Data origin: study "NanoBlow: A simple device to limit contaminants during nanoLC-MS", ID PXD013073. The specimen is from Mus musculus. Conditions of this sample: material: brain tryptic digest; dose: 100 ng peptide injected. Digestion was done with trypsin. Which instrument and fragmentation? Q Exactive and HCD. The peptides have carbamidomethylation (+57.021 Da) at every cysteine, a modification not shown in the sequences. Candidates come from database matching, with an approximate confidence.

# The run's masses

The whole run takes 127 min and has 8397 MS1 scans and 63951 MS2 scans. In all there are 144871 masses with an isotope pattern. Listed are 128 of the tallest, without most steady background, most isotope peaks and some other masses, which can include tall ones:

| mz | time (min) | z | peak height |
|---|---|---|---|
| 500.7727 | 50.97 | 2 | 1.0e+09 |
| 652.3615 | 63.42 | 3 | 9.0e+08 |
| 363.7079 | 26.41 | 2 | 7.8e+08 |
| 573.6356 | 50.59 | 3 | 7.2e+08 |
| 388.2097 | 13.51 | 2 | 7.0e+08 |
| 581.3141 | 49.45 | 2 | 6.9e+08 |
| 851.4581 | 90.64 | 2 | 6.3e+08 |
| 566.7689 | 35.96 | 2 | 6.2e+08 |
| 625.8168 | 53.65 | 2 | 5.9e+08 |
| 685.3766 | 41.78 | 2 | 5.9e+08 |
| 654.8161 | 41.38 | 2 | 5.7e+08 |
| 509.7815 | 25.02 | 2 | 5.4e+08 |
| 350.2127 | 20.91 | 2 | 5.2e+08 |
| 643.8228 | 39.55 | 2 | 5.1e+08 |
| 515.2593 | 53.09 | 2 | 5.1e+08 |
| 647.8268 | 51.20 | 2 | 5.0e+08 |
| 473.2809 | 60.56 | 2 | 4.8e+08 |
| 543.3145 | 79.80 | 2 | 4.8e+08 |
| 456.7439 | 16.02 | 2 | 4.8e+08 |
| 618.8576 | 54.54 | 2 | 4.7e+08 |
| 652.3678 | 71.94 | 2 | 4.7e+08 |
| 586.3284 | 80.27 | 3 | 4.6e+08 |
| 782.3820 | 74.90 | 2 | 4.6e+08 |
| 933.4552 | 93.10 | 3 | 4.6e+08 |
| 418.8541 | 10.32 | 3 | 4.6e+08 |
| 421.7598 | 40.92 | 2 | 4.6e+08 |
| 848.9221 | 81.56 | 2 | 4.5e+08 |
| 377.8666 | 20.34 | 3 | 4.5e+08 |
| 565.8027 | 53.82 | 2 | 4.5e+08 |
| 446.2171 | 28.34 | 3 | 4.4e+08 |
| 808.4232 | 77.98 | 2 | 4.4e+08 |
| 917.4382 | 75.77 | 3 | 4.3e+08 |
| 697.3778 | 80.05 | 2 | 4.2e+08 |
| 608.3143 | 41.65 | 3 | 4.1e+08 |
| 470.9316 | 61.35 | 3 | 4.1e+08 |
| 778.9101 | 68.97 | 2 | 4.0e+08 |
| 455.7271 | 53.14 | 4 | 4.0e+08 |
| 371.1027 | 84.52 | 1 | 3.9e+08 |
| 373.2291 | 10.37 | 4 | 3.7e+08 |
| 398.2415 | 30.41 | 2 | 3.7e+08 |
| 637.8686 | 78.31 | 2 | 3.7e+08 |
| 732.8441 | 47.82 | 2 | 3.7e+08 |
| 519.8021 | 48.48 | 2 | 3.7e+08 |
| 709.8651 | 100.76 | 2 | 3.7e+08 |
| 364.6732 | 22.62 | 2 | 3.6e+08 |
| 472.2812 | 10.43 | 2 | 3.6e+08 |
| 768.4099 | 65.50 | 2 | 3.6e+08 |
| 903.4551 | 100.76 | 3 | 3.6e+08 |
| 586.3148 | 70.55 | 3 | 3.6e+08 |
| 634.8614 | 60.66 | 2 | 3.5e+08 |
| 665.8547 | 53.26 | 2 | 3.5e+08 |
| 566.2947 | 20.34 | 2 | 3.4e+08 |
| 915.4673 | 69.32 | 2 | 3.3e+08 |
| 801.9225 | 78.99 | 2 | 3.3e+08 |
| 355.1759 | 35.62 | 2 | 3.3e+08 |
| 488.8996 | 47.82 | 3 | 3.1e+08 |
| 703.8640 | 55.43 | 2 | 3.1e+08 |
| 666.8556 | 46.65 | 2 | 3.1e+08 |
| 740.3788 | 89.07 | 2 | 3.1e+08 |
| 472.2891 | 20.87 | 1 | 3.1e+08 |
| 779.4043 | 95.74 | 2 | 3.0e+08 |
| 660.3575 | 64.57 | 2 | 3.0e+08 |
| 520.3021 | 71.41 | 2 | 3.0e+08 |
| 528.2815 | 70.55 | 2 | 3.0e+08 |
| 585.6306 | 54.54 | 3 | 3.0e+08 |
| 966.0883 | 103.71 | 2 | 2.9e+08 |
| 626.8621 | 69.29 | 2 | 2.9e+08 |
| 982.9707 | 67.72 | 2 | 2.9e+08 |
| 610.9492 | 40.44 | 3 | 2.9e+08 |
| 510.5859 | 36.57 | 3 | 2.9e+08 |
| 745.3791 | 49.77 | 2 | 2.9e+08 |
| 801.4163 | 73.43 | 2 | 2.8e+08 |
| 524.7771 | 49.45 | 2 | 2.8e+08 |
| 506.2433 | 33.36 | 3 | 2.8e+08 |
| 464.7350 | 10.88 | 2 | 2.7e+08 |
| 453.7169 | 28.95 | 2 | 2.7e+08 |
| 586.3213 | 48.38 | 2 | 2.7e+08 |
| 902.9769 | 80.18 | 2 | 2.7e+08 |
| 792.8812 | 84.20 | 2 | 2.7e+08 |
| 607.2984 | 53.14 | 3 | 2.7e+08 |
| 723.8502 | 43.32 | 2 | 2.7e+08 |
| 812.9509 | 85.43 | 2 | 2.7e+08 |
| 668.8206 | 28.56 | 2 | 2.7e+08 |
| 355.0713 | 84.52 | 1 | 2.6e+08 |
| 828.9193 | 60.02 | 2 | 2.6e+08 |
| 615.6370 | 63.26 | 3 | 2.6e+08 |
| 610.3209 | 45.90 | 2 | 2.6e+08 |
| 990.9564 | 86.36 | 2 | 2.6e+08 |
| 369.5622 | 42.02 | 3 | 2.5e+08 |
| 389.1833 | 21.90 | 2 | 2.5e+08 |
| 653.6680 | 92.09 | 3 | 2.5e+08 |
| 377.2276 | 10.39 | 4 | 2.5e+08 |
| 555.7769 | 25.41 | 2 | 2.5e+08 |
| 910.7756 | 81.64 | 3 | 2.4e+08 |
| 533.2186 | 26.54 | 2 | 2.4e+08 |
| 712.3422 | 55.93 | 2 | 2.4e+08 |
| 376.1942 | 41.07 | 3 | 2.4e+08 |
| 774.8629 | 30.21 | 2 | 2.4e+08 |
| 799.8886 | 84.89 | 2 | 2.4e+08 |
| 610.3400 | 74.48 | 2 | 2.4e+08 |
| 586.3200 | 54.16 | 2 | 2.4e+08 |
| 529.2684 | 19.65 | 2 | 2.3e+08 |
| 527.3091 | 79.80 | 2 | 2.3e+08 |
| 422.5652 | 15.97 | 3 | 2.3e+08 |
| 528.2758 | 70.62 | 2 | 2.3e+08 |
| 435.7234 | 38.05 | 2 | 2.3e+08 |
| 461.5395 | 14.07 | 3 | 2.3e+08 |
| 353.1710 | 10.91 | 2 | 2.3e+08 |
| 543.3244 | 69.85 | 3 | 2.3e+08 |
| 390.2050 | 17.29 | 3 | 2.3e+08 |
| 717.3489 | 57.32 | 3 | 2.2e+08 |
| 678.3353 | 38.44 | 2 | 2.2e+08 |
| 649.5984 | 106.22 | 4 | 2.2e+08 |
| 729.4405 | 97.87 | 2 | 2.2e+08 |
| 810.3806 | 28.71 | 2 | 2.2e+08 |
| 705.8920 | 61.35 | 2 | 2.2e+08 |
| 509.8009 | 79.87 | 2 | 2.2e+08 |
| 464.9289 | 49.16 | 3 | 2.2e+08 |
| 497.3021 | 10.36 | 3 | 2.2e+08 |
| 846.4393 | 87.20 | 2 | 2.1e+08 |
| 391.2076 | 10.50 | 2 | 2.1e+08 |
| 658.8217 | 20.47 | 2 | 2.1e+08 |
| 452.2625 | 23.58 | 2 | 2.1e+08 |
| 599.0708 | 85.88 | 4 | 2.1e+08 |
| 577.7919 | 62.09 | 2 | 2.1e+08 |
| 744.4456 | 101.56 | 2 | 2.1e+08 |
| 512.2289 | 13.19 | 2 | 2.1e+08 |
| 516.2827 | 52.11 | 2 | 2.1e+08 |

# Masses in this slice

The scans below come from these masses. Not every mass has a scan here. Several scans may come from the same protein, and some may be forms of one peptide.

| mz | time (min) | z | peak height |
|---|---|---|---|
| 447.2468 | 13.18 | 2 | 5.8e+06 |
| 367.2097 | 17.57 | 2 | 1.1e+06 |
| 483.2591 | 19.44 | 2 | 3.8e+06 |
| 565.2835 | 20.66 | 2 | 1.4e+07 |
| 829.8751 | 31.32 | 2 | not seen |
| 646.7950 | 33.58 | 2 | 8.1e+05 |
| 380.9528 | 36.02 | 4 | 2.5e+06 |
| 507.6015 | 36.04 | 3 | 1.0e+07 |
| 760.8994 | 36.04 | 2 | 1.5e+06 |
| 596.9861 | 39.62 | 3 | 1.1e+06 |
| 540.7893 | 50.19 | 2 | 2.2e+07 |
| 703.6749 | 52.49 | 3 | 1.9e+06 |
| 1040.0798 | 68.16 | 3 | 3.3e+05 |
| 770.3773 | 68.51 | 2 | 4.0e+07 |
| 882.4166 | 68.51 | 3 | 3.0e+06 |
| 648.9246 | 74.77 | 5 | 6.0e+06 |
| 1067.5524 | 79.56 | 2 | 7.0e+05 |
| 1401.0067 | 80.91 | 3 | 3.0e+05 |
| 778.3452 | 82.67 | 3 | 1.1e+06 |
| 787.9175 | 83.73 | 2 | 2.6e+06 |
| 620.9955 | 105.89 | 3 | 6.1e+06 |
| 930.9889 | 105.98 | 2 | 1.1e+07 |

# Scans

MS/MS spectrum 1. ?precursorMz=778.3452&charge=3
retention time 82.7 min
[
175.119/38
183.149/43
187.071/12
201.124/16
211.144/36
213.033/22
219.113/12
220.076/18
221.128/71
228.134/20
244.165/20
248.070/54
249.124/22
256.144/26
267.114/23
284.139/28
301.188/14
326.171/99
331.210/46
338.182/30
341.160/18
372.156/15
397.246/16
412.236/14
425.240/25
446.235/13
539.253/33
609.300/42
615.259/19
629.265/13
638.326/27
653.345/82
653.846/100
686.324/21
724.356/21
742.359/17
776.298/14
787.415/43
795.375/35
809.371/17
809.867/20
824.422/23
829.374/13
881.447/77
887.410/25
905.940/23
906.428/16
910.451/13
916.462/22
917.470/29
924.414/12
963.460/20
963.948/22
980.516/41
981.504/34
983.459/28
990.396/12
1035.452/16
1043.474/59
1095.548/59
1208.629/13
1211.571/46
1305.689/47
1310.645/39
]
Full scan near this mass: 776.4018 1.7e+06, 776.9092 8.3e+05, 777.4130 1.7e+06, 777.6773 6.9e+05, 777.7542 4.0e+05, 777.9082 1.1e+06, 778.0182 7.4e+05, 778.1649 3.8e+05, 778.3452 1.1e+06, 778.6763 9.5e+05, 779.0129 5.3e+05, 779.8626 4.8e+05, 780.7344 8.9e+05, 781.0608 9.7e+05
Top hit: SCCDYSLHVDITSWYDGVR (0.99)
Source protein: Dihydropyrimidinase-related protein 1 (Crmp1, P97427)
Annotated peaks:
[
175.119/38 y1+
183.149/43 ?
187.071/12 ?
201.124/16 ?
211.144/36 ?
213.033/22 ?
219.113/12 ?
220.076/18 a2+
221.128/71 ?
228.134/20 ?
244.165/20 ?
248.070/54 b2+
249.124/22 ?
256.144/26 ?
267.114/23 ?
284.139/28 ?
301.188/14 ?
326.171/99 ?
331.210/46 y3+
338.182/30 internal SLH
341.160/18 ?
372.156/15 ?
397.246/16 ?
412.236/14 ?
425.240/25 ?
446.235/13 y4+
539.253/33 ?
609.300/42 y5+
615.259/19 ?
629.265/13 ?
638.326/27 ?
653.345/82 ?
653.846/100 ?
686.324/21 ?
724.356/21 y12++
742.359/17 ?
776.298/14 ?
787.415/43 ?
795.375/35 y6+
809.371/17 ?
809.867/20 ?
824.422/23 y14++
829.374/13 ?
881.447/77 ?
887.410/25 ?
905.940/23 y15++
906.428/16 ?
910.451/13 ?
916.462/22 ?
917.470/29 ?
924.414/12 ?
963.460/20 y16++
963.948/22 ?
980.516/41 ?
981.504/34 ?
983.459/28 y8+
990.396/12 ?
1035.452/16 ?
1043.474/59 y17++
1095.548/59 ?
1208.629/13 ?
1211.571/46 y10+
1305.689/47 ?
1310.645/39 y11+
]

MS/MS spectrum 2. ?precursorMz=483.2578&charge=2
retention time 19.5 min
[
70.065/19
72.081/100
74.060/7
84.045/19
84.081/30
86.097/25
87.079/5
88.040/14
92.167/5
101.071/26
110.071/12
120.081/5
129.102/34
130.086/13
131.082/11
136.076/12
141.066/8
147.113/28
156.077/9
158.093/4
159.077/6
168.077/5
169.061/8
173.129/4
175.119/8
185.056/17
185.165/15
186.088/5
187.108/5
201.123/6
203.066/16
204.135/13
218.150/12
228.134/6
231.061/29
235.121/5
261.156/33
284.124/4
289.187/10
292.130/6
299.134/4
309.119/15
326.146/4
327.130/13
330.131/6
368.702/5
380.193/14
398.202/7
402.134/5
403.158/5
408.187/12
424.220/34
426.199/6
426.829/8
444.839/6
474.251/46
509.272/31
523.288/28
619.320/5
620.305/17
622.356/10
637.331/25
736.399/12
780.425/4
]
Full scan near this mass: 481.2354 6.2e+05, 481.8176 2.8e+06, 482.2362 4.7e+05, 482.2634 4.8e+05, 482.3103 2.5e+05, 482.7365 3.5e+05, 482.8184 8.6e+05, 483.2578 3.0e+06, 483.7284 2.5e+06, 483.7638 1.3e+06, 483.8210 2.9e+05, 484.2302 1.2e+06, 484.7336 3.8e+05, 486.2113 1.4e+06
Top hit: QGGTVVYGGK (0.99)
Source protein: Alpha-aminoadipic semialdehyde dehydrogenase (Aldh7a1, Q9DBF1)
Annotated peaks:
[
70.065/19 ?
72.081/100 Imm-V
74.060/7 Imm-T
84.045/19 Imm-Q-NH3
84.081/30 Imm-K-NH3
86.097/25 ?
87.079/5 ?
88.040/14 ?
92.167/5 ?
101.071/26 a1+
110.071/12 ?
120.081/5 ?
129.102/34 y1-H2O+
130.086/13 y1-NH3+
131.082/11 internal GT-CO
136.076/12 Imm-Y
141.066/8 internal GT-H2O
147.113/28 y1+
156.077/9 ?
158.093/4 a2+
159.077/6 internal GT
168.077/5 b2-H2O+
169.061/8 b2-NH3+
173.129/4 internal TV-CO
175.119/8 ?
185.056/17 ?
185.165/15 ?
186.088/5 b2+
187.108/5 y2-NH3+
201.123/6 internal TV
203.066/16 ?
204.135/13 y2+
218.150/12 ?
228.134/6 ?
231.061/29 ?
235.121/5 ?
261.156/33 y3+
284.124/4 ?
289.187/10 ?
292.130/6 ?
299.134/4 ?
309.119/15 ?
326.146/4 b4-H2O+
327.130/13 b4-NH3+
330.131/6 ?
368.702/5 ?
380.193/14 ?
398.202/7 ?
402.134/5 ?
403.158/5 ?
408.187/12 ?
424.220/34 y4+
426.199/6 b5-NH3+
426.829/8 ?
444.839/6 ?
474.251/46 precursor-H2O++
509.272/31 ?
523.288/28 y5+
619.320/5 ?
620.305/17 ?
622.356/10 y6+
637.331/25 ?
736.399/12 ?
780.425/4 y8+
]
Likely interfering peptide: DDVQGYAAK (2+), giving 218.15 y2+, 231.06 b2+, 289.19 y3+, 330.13 b3+, 509.27 y5+, 637.33 y6+, 736.40 y7+

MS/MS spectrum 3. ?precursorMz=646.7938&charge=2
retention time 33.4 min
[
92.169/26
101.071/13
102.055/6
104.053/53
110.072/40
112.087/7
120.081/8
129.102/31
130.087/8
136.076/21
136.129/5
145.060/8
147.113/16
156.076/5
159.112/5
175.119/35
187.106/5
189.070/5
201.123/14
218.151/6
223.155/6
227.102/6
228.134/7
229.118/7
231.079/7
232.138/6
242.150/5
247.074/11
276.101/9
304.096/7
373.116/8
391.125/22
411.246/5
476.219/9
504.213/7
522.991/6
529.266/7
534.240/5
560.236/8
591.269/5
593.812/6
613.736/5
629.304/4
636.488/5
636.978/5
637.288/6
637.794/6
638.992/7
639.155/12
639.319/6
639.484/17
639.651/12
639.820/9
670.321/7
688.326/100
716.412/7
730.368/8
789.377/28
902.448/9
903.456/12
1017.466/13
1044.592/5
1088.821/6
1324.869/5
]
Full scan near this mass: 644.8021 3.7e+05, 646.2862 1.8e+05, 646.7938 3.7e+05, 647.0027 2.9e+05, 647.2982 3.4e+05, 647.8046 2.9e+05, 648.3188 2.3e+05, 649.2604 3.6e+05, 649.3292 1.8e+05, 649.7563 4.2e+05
Top hit: SGMDLTPGSDNAK (0.99)
Source protein: Astrotactin-1 (Astn1, Q61137)
Annotated peaks:
[
92.169/26 ?
101.071/13 ?
102.055/6 ?
104.053/53 Imm-M
110.072/40 ?
112.087/7 ?
120.081/8 ?
129.102/31 y1-H2O+
130.087/8 y1-NH3+
136.076/21 ?
136.129/5 ?
145.060/8 b2+
147.113/16 y1+
156.076/5 ?
159.112/5 ?
175.119/35 ?
187.106/5 ?
189.070/5 internal GM
201.123/14 y2-NH3+
218.151/6 y2+
223.155/6 ?
227.102/6 ?
228.134/7 ?
229.118/7 internal DL
231.079/7 ?
232.138/6 ?
242.150/5 ?
247.074/11 internal MD
276.101/9 b3+
304.096/7 internal GMD
373.116/8 b4-H2O+
391.125/22 b4+
411.246/5 ?
476.219/9 a5+
504.213/7 b5+
522.991/6 ?
529.266/7 ?
534.240/5 ?
560.236/8 ?
591.269/5 y6+
593.812/6 ?
613.736/5 ?
629.304/4 ?
636.488/5 ?
636.978/5 ?
637.288/6 ?
637.794/6 precursor-H2O++
638.992/7 ?
639.155/12 ?
639.319/6 ?
639.484/17 ?
639.651/12 ?
639.820/9 ?
670.321/7 y7-H2O+
688.326/100 y7+
716.412/7 ?
730.368/8 ?
789.377/28 y8+
902.448/9 y9+
903.456/12 ?
1017.466/13 y10+
1044.592/5 ?
1088.821/6 ?
1324.869/5 ?
]

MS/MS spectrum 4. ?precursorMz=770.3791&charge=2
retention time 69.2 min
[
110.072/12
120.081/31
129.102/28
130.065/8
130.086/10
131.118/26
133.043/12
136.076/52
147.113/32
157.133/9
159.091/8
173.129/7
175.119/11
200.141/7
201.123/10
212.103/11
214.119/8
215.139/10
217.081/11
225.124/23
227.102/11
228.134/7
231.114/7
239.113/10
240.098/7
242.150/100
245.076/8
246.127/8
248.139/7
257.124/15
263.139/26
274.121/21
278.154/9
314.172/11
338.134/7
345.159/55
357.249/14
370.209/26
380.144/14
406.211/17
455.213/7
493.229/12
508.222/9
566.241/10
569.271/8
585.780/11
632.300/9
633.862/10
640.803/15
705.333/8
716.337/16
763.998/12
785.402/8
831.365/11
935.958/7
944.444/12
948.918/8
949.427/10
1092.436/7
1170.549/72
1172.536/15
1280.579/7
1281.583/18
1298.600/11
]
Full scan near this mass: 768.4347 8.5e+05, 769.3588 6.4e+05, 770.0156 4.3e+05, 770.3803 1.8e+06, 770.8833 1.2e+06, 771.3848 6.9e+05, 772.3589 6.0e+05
Top hit: IQQPELDFYCVK (0.99)
Source protein: Ubiquitin carboxyl-terminal hydrolase MINDY-1 (Mindy1, Q76LS9)
Annotated peaks:
[
110.072/12 ?
120.081/31 Imm-F
129.102/28 y1-H2O+
130.065/8 ?
130.086/10 y1-NH3+
131.118/26 ?
133.043/12 Imm-C(cam)
136.076/52 Imm-Y
147.113/32 y1+
157.133/9 ?
159.091/8 ?
173.129/7 ?
175.119/11 ?
200.141/7 ?
201.123/10 ?
212.103/11 ?
214.119/8 ?
215.139/10 ?
217.081/11 ?
225.124/23 b2-NH3+
227.102/11 internal PE
228.134/7 ?
231.114/7 ?
239.113/10 ?
240.098/7 ?
242.150/100 b2+
245.076/8 ?
246.127/8 ?
248.139/7 ?
257.124/15 internal QQ
263.139/26 ?
274.121/21 ?
278.154/9 ?
314.172/11 ?
338.134/7 ?
345.159/55 ?
357.249/14 ?
370.209/26 b3+
380.144/14 ?
406.211/17 y3+
455.213/7 internal PELD
493.229/12 ?
508.222/9 ?
566.241/10 ?
569.271/8 y4+
585.780/11 y9++
632.300/9 ?
633.862/10 ?
640.803/15 y10-H2O++
705.333/8 y11-NH3++
716.337/16 y5+
763.998/12 ?
785.402/8 ?
831.365/11 y6+
935.958/7 ?
944.444/12 y7+
948.918/8 ?
949.427/10 ?
1092.436/7 ?
1170.549/72 y9+
1172.536/15 ?
1280.579/7 y10-H2O+
1281.583/18 y10-NH3+
1298.600/11 y10+
]

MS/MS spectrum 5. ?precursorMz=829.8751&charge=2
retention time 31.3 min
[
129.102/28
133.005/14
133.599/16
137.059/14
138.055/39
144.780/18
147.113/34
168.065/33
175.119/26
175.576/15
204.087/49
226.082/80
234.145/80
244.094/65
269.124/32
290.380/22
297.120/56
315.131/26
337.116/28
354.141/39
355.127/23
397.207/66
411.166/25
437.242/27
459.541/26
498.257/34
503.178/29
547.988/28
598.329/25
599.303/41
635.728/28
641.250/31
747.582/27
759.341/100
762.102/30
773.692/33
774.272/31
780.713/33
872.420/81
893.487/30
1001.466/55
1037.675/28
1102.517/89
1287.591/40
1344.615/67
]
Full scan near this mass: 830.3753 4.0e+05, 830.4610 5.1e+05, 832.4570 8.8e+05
Top hit: ENAGGQTEICTTYSK (0.99)
Source protein: Phagosome assembly factor 1 (Phaf1, Q922R1)
Annotated peaks:
[
129.102/28 y1-H2O+
133.005/14 ?
133.599/16 ?
137.059/14 ?
138.055/39 ?
144.780/18 ?
147.113/34 y1+
168.065/33 ?
175.119/26 ?
175.576/15 ?
204.087/49 ?
226.082/80 b2-H2O+
234.145/80 y2+
244.094/65 b2+
269.124/32 ?
290.380/22 ?
297.120/56 b3-H2O+
315.131/26 b3+
337.116/28 ?
354.141/39 b4-H2O+
355.127/23 b4-NH3+
397.207/66 y3+
411.166/25 b5-H2O+
437.242/27 ?
459.541/26 ?
498.257/34 y4+
503.178/29 ?
547.988/28 ?
598.329/25 ?
599.303/41 y5+
635.728/28 ?
641.250/31 b7-NH3+
747.582/27 ?
759.341/100 y6+
762.102/30 ?
773.692/33 ?
774.272/31 ?
780.713/33 ?
872.420/81 y7+
893.487/30 ?
1001.466/55 y8+
1037.675/28 ?
1102.517/89 y9+
1287.591/40 y11+
1344.615/67 y12+
]

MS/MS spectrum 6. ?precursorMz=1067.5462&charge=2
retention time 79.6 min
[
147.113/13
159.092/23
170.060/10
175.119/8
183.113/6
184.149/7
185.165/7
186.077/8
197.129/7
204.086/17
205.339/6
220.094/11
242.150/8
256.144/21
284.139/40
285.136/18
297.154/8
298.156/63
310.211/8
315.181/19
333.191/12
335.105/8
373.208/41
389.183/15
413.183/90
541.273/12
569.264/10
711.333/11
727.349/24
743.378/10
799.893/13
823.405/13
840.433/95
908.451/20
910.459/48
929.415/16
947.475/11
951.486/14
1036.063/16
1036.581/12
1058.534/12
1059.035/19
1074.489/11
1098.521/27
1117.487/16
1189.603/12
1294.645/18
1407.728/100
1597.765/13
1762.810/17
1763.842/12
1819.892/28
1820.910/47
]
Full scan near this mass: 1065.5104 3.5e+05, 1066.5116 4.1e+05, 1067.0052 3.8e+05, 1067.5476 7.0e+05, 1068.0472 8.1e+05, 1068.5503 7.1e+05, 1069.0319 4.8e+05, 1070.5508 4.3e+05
Top hit: WKPWEPLVEEPPANQWK (0.90)
Source protein: NADH dehydrogenase [ubiquinone] 1 alpha subcomplex subunit 5 (Ndufa5, Q9CPP6)
Annotated peaks:
[
147.113/13 y1+
159.092/23 Imm-W
170.060/10 ?
175.119/8 ?
183.113/6 ?
184.149/7 ?
185.165/7 ?
186.077/8 ?
197.129/7 ?
204.086/17 ?
205.339/6 ?
220.094/11 ?
242.150/8 ?
256.144/21 internal PW-CO
284.139/40 internal PW
285.136/18 ?
297.154/8 ?
298.156/63 b2-NH3+
310.211/8 internal PLV
315.181/19 b2+
333.191/12 y2+
335.105/8 ?
373.208/41 ?
389.183/15 ?
413.183/90 internal PWE
541.273/12 internal KPWE
569.264/10 ?
711.333/11 ?
727.349/24 b5+
743.378/10 y6+
799.893/13 ?
823.405/13 y7-NH3+
840.433/95 y7+
908.451/20 ?
910.459/48 y15++
929.415/16 ?
947.475/11 ?
951.486/14 ?
1036.063/16 ?
1036.581/12 ?
1058.534/12 precursor-H2O++
1059.035/19 precursor-NH3++
1074.489/11 ?
1098.521/27 y9+
1117.487/16 ?
1189.603/12 ?
1294.645/18 b10+
1407.728/100 y12+
1597.765/13 ?
1762.810/17 ?
1763.842/12 ?
1819.892/28 y15+
1820.910/47 y15+ iso1
]

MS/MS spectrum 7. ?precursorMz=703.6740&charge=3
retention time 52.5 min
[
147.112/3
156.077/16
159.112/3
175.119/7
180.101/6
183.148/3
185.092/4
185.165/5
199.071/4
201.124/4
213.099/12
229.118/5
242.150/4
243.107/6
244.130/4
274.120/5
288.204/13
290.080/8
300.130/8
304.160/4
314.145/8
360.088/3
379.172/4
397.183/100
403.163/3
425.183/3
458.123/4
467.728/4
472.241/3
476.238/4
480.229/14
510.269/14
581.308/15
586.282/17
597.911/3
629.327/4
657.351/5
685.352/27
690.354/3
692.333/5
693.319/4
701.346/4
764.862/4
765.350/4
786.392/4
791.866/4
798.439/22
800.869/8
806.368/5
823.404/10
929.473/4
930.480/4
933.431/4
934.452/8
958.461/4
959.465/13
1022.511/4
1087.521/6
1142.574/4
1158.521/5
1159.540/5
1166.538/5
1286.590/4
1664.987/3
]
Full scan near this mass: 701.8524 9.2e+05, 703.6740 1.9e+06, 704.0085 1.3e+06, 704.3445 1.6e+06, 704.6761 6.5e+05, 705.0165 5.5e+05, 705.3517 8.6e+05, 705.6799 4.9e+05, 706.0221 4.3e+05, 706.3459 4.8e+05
Top hit: KDDGGIVICEAQNQALPSGH (0.99)
Source protein: Cell adhesion molecule 4 (Cadm4, Q8R464)
Annotated peaks:
[
147.112/3 ?
156.077/16 y1+
159.112/3 ?
175.119/7 ?
180.101/6 ?
183.148/3 ?
185.092/4 internal PS
185.165/5 ?
199.071/4 ?
201.124/4 ?
213.099/12 y2+
229.118/5 ?
242.150/4 ?
243.107/6 internal QN
244.130/4 b2+
274.120/5 internal IC
288.204/13 ?
290.080/8 internal CE
300.130/8 y3+
304.160/4 ?
314.145/8 internal AQN
360.088/3 ?
379.172/4 y4-H2O+
397.183/100 y4+
403.163/3 internal ICE
425.183/3 ?
458.123/4 ?
467.728/4 y9-NH3++
472.241/3 ?
476.238/4 y9++
480.229/14 ?
510.269/14 y5+
581.308/15 y6+
586.282/17 b6+
597.911/3 ?
629.327/4 ?
657.351/5 ?
685.352/27 b7+
690.354/3 ?
692.333/5 y7-NH3+
693.319/4 ?
701.346/4 ?
764.862/4 b14++
765.350/4 ?
786.392/4 ?
791.866/4 b15-NH3++
798.439/22 b8+
800.869/8 ?
806.368/5 y8-NH3+
823.404/10 y8+
929.473/4 ?
930.480/4 ?
933.431/4 y18++
934.452/8 y9-NH3+
958.461/4 b9+
959.465/13 ?
1022.511/4 y10+
1087.521/6 b10+
1142.574/4 ?
1158.521/5 ?
1159.540/5 ?
1166.538/5 ?
1286.590/4 b12+
1664.987/3 ?
]

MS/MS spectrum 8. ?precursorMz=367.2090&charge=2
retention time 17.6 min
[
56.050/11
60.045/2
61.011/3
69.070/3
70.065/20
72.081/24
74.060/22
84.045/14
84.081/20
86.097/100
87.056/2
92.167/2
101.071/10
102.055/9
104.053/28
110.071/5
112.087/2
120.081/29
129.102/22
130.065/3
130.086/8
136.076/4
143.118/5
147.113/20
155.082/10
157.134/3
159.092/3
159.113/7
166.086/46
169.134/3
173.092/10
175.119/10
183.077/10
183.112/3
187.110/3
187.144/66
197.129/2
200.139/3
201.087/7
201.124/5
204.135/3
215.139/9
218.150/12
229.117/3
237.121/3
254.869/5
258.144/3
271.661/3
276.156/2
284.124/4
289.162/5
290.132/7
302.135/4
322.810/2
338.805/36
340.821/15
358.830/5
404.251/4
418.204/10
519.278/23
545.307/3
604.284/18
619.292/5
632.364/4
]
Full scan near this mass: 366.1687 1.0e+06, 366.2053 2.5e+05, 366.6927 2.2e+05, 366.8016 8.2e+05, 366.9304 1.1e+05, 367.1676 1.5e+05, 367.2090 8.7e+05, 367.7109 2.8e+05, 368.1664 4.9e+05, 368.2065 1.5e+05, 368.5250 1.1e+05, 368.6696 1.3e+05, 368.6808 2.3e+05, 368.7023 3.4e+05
Top hit: TLDSVAK (0.98)
Source protein: Prelamin-A/C (Lmna, P48678)
Annotated peaks:
[
56.050/11 ?
60.045/2 Imm-S
61.011/3 ?
69.070/3 ?
70.065/20 ?
72.081/24 Imm-V
74.060/22 a1+
84.045/14 ?
84.081/20 Imm-K-NH3
86.097/100 Imm-L/I
87.056/2 ?
92.167/2 ?
101.071/10 ?
102.055/9 ?
104.053/28 ?
110.071/5 ?
112.087/2 ?
120.081/29 ?
129.102/22 y1-H2O+
130.065/3 ?
130.086/8 y1-NH3+
136.076/4 ?
143.118/5 ?
147.113/20 y1+
155.082/10 ?
157.134/3 ?
159.092/3 ?
159.113/7 ?
166.086/46 ?
169.134/3 ?
173.092/10 ?
175.119/10 ?
183.077/10 ?
183.112/3 ?
187.110/3 ?
187.144/66 a2+
197.129/2 b2-H2O+
200.139/3 y2-H2O+
201.087/7 ?
201.124/5 y2-NH3+
204.135/3 ?
215.139/9 b2+
218.150/12 y2+
229.117/3 ?
237.121/3 ?
254.869/5 ?
258.144/3 internal SVA
271.661/3 ?
276.156/2 ?
284.124/4 internal DSV-H2O
289.162/5 ?
290.132/7 ?
302.135/4 internal DSV
322.810/2 ?
338.805/36 ?
340.821/15 ?
358.830/5 ?
404.251/4 y4+
418.204/10 ?
519.278/23 y5+
545.307/3 ?
604.284/18 ?
619.292/5 ?
632.364/4 y6+
]

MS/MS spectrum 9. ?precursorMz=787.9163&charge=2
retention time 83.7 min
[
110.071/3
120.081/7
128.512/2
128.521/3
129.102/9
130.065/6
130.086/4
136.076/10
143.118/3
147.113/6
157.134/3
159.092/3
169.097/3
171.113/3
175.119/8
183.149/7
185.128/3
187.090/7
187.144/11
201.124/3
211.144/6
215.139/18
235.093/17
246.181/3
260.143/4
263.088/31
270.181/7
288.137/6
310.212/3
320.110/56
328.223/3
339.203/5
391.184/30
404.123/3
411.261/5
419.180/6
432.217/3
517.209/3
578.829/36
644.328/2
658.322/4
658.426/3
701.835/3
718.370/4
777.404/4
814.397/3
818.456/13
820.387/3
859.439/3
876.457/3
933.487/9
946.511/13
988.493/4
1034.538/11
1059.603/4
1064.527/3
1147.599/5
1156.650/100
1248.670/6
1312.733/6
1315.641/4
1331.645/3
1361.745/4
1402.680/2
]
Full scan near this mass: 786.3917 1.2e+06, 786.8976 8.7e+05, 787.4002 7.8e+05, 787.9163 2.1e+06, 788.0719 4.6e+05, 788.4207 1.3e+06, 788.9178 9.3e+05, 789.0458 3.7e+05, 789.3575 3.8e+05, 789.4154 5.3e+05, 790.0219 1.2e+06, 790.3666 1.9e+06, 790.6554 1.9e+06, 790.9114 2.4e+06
Top hit: MMGVPLQCSALLVR (0.99)
Source protein: Glutamate decarboxylase 2 (Gad2, P48320)
Annotated peaks:
[
110.071/3 ?
120.081/7 ?
128.512/2 ?
128.521/3 ?
129.102/9 ?
130.065/6 ?
130.086/4 ?
136.076/10 ?
143.118/3 ?
147.113/6 ?
157.134/3 internal AL-CO
159.092/3 ?
169.097/3 ?
171.113/3 ?
175.119/8 y1+
183.149/7 internal PL-CO
185.128/3 internal AL
187.090/7 ?
187.144/11 ?
201.124/3 ?
211.144/6 internal PL
215.139/18 ?
235.093/17 a2+
246.181/3 ?
260.143/4 ?
263.088/31 b2+
270.181/7 ?
288.137/6 internal MGV
310.212/3 internal VPL
320.110/56 b3+
328.223/3 ?
339.203/5 internal PLQ
391.184/30 a4+
404.123/3 ?
411.261/5 ?
419.180/6 b4+
432.217/3 ?
517.209/3 ?
578.829/36 y10++
644.328/2 ?
658.322/4 ?
658.426/3 y6+
701.835/3 ?
718.370/4 ?
777.404/4 ?
814.397/3 ?
818.456/13 y7+
820.387/3 ?
859.439/3 ?
876.457/3 ?
933.487/9 ?
946.511/13 y8+
988.493/4 ?
1034.538/11 ?
1059.603/4 y9+
1064.527/3 ?
1147.599/5 ?
1156.650/100 y10+
1248.670/6 ?
1312.733/6 y12+
1315.641/4 ?
1331.645/3 ?
1361.745/4 ?
1402.680/2 ?
]

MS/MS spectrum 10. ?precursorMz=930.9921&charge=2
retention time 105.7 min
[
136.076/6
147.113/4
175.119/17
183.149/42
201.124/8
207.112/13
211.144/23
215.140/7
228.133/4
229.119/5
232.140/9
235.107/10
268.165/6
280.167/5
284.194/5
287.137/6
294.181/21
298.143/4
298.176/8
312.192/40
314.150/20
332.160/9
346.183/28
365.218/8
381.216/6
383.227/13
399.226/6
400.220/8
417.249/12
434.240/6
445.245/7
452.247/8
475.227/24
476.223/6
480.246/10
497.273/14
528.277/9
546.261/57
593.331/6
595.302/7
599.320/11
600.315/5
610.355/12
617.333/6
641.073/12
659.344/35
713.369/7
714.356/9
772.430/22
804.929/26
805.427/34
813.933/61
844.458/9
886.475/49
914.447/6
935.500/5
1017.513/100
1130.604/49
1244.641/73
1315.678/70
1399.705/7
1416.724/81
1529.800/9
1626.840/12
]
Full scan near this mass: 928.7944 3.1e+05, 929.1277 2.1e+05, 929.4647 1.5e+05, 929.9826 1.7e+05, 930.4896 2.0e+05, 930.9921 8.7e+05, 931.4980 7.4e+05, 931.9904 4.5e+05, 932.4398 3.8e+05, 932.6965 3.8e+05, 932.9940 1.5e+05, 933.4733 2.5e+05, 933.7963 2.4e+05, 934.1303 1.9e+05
Top hit: FSPLTANLMNLLAENGR (0.99)
Source protein: ATP synthase peripheral stalk subunit OSCP, mitochondrial (Atp5po, Q9DB20)
Annotated peaks:
[
136.076/6 ?
147.113/4 ?
175.119/17 y1+
183.149/42 internal PL-CO
201.124/8 ?
207.112/13 a2+
211.144/23 internal PL
215.140/7 internal LT
228.133/4 internal NL
229.119/5 ?
232.140/9 y2+
235.107/10 b2+
268.165/6 ?
280.167/5 internal SPL-H2O
284.194/5 ?
287.137/6 internal TAN
294.181/21 internal PLT-H2O
298.143/4 ?
298.176/8 internal SPL
312.192/40 internal PLT
314.150/20 b3-H2O+
332.160/9 b3+
346.183/28 y3+
365.218/8 ?
381.216/6 ?
383.227/13 internal PLTA
399.226/6 internal SPLT
400.220/8 internal LTAN
417.249/12 a4+
434.240/6 ?
445.245/7 b4+
452.247/8 ?
475.227/24 y4+
476.223/6 ?
480.246/10 ?
497.273/14 internal PLTAN
528.277/9 b5-H2O+
546.261/57 y5+
593.331/6 ?
595.302/7 ?
599.320/11 b6-H2O+
600.315/5 ?
610.355/12 internal PLTANL
617.333/6 b6+
641.073/12 ?
659.344/35 y6+
713.369/7 b7-H2O+
714.356/9 ?
772.430/22 y7+
804.929/26 y15-H2O++
805.427/34 y15-NH3++
813.933/61 y15++
844.458/9 b8+
886.475/49 y8+
914.447/6 ?
935.500/5 ?
1017.513/100 y9+
1130.604/49 y10+
1244.641/73 y11+
1315.678/70 y12+
1399.705/7 y13-NH3+
1416.724/81 y13+
1529.800/9 y14+
1626.840/12 ?
]

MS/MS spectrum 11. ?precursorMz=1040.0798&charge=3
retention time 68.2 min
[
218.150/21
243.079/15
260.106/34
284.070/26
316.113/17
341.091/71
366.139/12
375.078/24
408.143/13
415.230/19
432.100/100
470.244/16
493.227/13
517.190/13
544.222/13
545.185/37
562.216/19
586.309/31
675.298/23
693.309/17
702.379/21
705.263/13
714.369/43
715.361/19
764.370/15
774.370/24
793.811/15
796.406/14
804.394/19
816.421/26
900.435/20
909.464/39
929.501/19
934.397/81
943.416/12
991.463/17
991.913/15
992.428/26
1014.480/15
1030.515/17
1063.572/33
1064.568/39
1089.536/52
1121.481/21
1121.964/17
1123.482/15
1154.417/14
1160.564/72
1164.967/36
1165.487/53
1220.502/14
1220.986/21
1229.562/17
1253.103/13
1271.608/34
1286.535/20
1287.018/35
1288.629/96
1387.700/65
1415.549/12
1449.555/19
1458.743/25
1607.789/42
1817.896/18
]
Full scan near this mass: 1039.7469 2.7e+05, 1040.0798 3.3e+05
Top hit: not identified

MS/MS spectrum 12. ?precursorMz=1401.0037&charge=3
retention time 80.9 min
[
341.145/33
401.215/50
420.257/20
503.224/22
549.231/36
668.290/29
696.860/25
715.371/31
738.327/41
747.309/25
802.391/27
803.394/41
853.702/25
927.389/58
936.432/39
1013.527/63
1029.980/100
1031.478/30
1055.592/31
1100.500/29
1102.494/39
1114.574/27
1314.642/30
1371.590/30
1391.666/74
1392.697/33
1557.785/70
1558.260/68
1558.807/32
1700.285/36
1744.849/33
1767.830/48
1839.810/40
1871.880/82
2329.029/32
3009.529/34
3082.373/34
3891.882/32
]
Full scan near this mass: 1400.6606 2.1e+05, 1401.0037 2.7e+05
Top hit: SQKEELSPGGLCPLVESTSEEAPCGSGVAETPLSTDVPER as its M+1 isotope (0.60)
Source protein: Capping protein inhibiting regulator of actin like (Cracdl, E9Q3M9), if the peptide is right
Annotated peaks:
[
341.145/33 ?
401.215/50 y3+
420.257/20 ?
503.224/22 ?
549.231/36 ?
668.290/29 ?
696.860/25 ?
715.371/31 b6+
738.327/41 ?
747.309/25 ?
802.391/27 b7+
803.394/41 y7+
853.702/25 ?
927.389/58 ?
936.432/39 y18++
1013.527/63 y9+
1029.980/100 ?
1031.478/30 ?
1055.592/31 ?
1100.500/29 ?
1102.494/39 ?
1114.574/27 y10+
1314.642/30 y12+
1371.590/30 ?
1391.666/74 ?
1392.697/33 ?
1557.785/70 y15+
1558.260/68 ?
1558.807/32 ?
1700.285/36 ?
1744.849/33 ?
1767.830/48 ?
1839.810/40 ?
1871.880/82 y18+
2329.029/32 ?
3009.529/34 ?
3082.373/34 ?
3891.882/32 ?
]

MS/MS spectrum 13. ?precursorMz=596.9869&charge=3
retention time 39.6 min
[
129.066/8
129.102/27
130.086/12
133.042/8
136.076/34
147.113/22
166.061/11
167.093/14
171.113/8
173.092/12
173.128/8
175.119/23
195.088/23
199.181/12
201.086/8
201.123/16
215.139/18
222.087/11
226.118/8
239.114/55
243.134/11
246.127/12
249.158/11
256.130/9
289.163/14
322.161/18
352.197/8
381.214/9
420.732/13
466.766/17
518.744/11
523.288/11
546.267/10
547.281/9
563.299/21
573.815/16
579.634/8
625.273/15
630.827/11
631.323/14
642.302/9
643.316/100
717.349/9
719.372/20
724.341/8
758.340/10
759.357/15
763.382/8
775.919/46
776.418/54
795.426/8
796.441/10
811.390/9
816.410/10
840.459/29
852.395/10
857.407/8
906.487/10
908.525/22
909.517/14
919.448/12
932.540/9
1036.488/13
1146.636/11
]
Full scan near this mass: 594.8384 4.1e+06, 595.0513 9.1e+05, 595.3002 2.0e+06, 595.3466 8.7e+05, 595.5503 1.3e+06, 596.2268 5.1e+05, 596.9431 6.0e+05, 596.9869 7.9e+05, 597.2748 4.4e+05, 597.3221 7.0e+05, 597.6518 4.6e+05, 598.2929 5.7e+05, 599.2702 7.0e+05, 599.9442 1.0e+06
Top hit: THLDRPLVVDPQENR (0.99)
Source protein: Voltage-dependent P/Q-type calcium channel subunit alpha-1A (Cacna1a, P97445)
Annotated peaks:
[
129.066/8 ?
129.102/27 ?
130.086/12 ?
133.042/8 ?
136.076/34 ?
147.113/22 ?
166.061/11 ?
167.093/14 ?
171.113/8 ?
173.092/12 ?
173.128/8 ?
175.119/23 y1+
195.088/23 ?
199.181/12 ?
201.086/8 ?
201.123/16 ?
215.139/18 ?
222.087/11 ?
226.118/8 ?
239.114/55 b2+
243.134/11 ?
246.127/12 ?
249.158/11 ?
256.130/9 ?
289.163/14 y2+
322.161/18 y5++
352.197/8 b3+
381.214/9 ?
420.732/13 ?
466.766/17 b8++
518.744/11 ?
523.288/11 ?
546.267/10 y4+
547.281/9 ?
563.299/21 y14+++
573.815/16 b10++
579.634/8 ?
625.273/15 ?
630.827/11 ?
631.323/14 ?
642.302/9 ?
643.316/100 y5+
717.349/9 ?
719.372/20 y12++
724.341/8 ?
758.340/10 y6+
759.357/15 ?
763.382/8 ?
775.919/46 y13++
776.418/54 y13++ iso1
795.426/8 ?
796.441/10 ?
811.390/9 ?
816.410/10 ?
840.459/29 ?
852.395/10 ?
857.407/8 y7+
906.487/10 ?
908.525/22 ?
909.517/14 ?
919.448/12 ?
932.540/9 b8+
1036.488/13 ?
1146.636/11 b10+
]

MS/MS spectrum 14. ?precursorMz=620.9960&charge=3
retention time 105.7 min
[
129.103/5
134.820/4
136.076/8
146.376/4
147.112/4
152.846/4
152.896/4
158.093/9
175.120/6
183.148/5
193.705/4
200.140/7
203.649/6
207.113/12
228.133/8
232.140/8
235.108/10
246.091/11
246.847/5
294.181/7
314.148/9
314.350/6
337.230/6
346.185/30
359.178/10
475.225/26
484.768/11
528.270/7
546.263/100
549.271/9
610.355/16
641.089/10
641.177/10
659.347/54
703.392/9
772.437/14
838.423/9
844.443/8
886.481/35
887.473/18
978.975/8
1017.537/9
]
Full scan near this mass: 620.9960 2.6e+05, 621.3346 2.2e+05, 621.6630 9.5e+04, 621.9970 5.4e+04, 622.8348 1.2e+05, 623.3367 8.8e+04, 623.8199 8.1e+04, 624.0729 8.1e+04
Same neutral mass as scan 10, at another charge and at about the same time. Recurring here: that scan's y1+, y2+, y3+, y4+, y5+, y6+, y7+ and y8+.
Top hit: FSPLTANLMNLLAENGR (0.99)
Source protein: ATP synthase peripheral stalk subunit OSCP, mitochondrial (Atp5po, Q9DB20)
Annotated peaks:
[
129.103/5 ?
134.820/4 ?
136.076/8 ?
146.376/4 ?
147.112/4 ?
152.846/4 ?
152.896/4 ?
158.093/9 y1-NH3+
175.120/6 y1+
183.148/5 ?
193.705/4 ?
200.140/7 internal NL-CO
203.649/6 ?
207.113/12 a2+
228.133/8 internal NL
232.140/8 y2+
235.108/10 b2+
246.091/11 internal MN
246.847/5 ?
294.181/7 ?
314.148/9 b3-H2O+
314.350/6 ?
337.230/6 ?
346.185/30 y3+
359.178/10 ?
475.225/26 y4+
484.768/11 ?
528.270/7 ?
546.263/100 y5+
549.271/9 ?
610.355/16 internal PLTANL
641.089/10 ?
641.177/10 ?
659.347/54 y6+
703.392/9 ?
772.437/14 y7+
838.423/9 ?
844.443/8 b8+
886.481/35 y8+
887.473/18 ?
978.975/8 ?
1017.537/9 ?
]

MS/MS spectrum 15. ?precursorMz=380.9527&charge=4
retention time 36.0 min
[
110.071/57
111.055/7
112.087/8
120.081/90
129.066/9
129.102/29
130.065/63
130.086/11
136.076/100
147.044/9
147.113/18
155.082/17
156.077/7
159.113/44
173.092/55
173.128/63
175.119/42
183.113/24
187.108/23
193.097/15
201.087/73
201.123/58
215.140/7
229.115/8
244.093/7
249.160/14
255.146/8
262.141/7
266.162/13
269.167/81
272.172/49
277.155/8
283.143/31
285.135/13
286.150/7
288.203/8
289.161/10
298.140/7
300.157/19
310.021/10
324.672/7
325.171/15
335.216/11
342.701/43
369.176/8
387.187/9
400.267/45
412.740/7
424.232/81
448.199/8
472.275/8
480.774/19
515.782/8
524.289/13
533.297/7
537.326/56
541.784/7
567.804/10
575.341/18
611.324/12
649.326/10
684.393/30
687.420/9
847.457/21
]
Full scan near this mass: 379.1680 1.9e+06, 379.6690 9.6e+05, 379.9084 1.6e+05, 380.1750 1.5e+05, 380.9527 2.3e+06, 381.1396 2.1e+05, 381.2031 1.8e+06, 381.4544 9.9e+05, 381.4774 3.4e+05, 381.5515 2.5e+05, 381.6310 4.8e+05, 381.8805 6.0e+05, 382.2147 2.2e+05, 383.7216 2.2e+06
Top hit: AEVSSSIYFHKPR (0.99)
Source protein: G-protein coupled receptor 37-like 1 (Gpr37l1, Q99JG2)
Annotated peaks:
[
110.071/57 Imm-H
111.055/7 ?
112.087/8 Imm-R-NH3
120.081/90 Imm-F
129.066/9 ?
129.102/29 ?
130.065/63 ?
130.086/11 ?
136.076/100 Imm-Y
147.044/9 ?
147.113/18 ?
155.082/17 ?
156.077/7 ?
159.113/44 internal VS-CO
173.092/55 a2+
173.128/63 internal SI-CO
175.119/42 y1+
183.113/24 internal SI-H2O
187.108/23 internal VS
193.097/15 ?
201.087/73 b2+
201.123/58 internal SI
215.140/7 ?
229.115/8 ?
244.093/7 ?
249.160/14 internal IY-CO
255.146/8 y2-NH3+
262.141/7 ?
266.162/13 internal HK
269.167/81 y4++
272.172/49 y2+
277.155/8 internal IY
283.143/31 ?
285.135/13 internal FH
286.150/7 ?
288.203/8 ?
289.161/10 ?
298.140/7 ?
300.157/19 b3+
310.021/10 ?
324.672/7 ?
325.171/15 ?
335.216/11 ?
342.701/43 y5++
369.176/8 b4-H2O+
387.187/9 b4+
400.267/45 y3+
412.740/7 ?
424.232/81 y6++
448.199/8 internal YFH
472.275/8 ?
480.774/19 y7++
515.782/8 y8-NH3++
524.289/13 y8++
533.297/7 ?
537.326/56 y4+
541.784/7 ?
567.804/10 y9++
575.341/18 ?
611.324/12 y10++
649.326/10 ?
684.393/30 y5+
687.420/9 ?
847.457/21 y6+
]

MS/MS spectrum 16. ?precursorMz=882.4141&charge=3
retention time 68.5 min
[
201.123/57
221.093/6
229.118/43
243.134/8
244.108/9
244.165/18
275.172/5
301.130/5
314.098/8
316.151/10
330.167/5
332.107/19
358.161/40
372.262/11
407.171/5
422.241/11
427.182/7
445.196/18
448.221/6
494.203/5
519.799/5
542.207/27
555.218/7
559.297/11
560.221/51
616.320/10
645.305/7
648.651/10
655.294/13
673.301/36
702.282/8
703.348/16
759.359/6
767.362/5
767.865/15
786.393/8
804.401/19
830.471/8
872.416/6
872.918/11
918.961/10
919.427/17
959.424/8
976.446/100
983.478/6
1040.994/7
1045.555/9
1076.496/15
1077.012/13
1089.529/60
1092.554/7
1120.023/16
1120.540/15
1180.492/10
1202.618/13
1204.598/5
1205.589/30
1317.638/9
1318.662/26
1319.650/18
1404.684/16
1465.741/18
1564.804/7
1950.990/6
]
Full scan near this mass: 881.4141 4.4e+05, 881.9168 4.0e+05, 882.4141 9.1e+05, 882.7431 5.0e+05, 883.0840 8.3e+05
Top hit: YGWSADESGQVFICSQEESIKPK (0.99)
Source protein: Eukaryotic translation initiation factor 3 subunit K (Eif3k, Q9DBZ5)
Annotated peaks:
[
201.123/57 ?
221.093/6 b2+
229.118/43 ?
243.134/8 ?
244.108/9 ?
244.165/18 y2+
275.172/5 ?
301.130/5 ?
314.098/8 internal DES-H2O
316.151/10 ?
330.167/5 internal ESI
332.107/19 internal DES
358.161/40 ?
372.262/11 y3+
407.171/5 b3+
422.241/11 ?
427.182/7 ?
445.196/18 ?
448.221/6 ?
494.203/5 b4+
519.799/5 ?
542.207/27 ?
555.218/7 ?
559.297/11 ?
560.221/51 ?
616.320/10 ?
645.305/7 ?
648.651/10 ?
655.294/13 ?
673.301/36 ?
702.282/8 ?
703.348/16 ?
759.359/6 ?
767.362/5 ?
767.865/15 ?
786.393/8 ?
804.401/19 ?
830.471/8 y7+
872.416/6 ?
872.918/11 ?
918.961/10 y16++
919.427/17 ?
959.424/8 ?
976.446/100 ?
983.478/6 y17++
1040.994/7 y18++
1045.555/9 y9+
1076.496/15 y19++
1077.012/13 ?
1089.529/60 ?
1092.554/7 ?
1120.023/16 y20++
1120.540/15 ?
1180.492/10 b11+
1202.618/13 ?
1204.598/5 ?
1205.589/30 y10+
1317.638/9 ?
1318.662/26 y11+
1319.650/18 ?
1404.684/16 ?
1465.741/18 y12+
1564.804/7 y13+
1950.990/6 ?
]

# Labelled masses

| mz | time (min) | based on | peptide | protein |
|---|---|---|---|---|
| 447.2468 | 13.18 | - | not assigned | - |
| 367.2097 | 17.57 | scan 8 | TLDSVAK | Lmna |
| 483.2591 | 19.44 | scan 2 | QGGTVVYGGK | Aldh7a1 |
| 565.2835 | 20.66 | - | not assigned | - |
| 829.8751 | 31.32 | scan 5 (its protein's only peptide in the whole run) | ENAGGQTEICTTYSK | Phaf1 (rests on one peptide) |
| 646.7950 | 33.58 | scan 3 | SGMDLTPGSDNAK | Astn1 |
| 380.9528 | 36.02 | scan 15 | AEVSSSIYFHKPR | Gpr37l1 |
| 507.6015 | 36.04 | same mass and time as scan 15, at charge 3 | AEVSSSIYFHKPR | Gpr37l1 |
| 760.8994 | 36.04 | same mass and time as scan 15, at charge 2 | AEVSSSIYFHKPR | Gpr37l1 |
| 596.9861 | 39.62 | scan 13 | THLDRPLVVDPQENR | Cacna1a |
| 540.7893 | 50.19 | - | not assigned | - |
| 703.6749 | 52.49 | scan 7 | KDDGGIVICEAQNQALPSGH | Cadm4 |
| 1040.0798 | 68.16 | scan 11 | not assigned | - |
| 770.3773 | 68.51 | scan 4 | IQQPELDFYCVK | Mindy1 |
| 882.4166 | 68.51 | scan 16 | YGWSADESGQVFICSQEESIKPK | Eif3k |
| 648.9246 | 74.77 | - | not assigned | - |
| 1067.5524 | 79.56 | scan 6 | WKPWEPLVEEPPANQWK | Ndufa5 |
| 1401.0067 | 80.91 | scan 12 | SQKEELSPGGLCPLVESTSEEAPCGSGVAETPLSTDVPER as its M+1 isotope (uncertain) | Cracdl, if the peptide is right |
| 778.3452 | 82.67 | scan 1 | SCCDYSLHVDITSWYDGVR | Crmp1 |
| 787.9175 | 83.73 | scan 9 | MMGVPLQCSALLVR | Gad2 |
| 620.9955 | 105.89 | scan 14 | FSPLTANLMNLLAENGR | Atp5po |
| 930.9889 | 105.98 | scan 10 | FSPLTANLMNLLAENGR | Atp5po |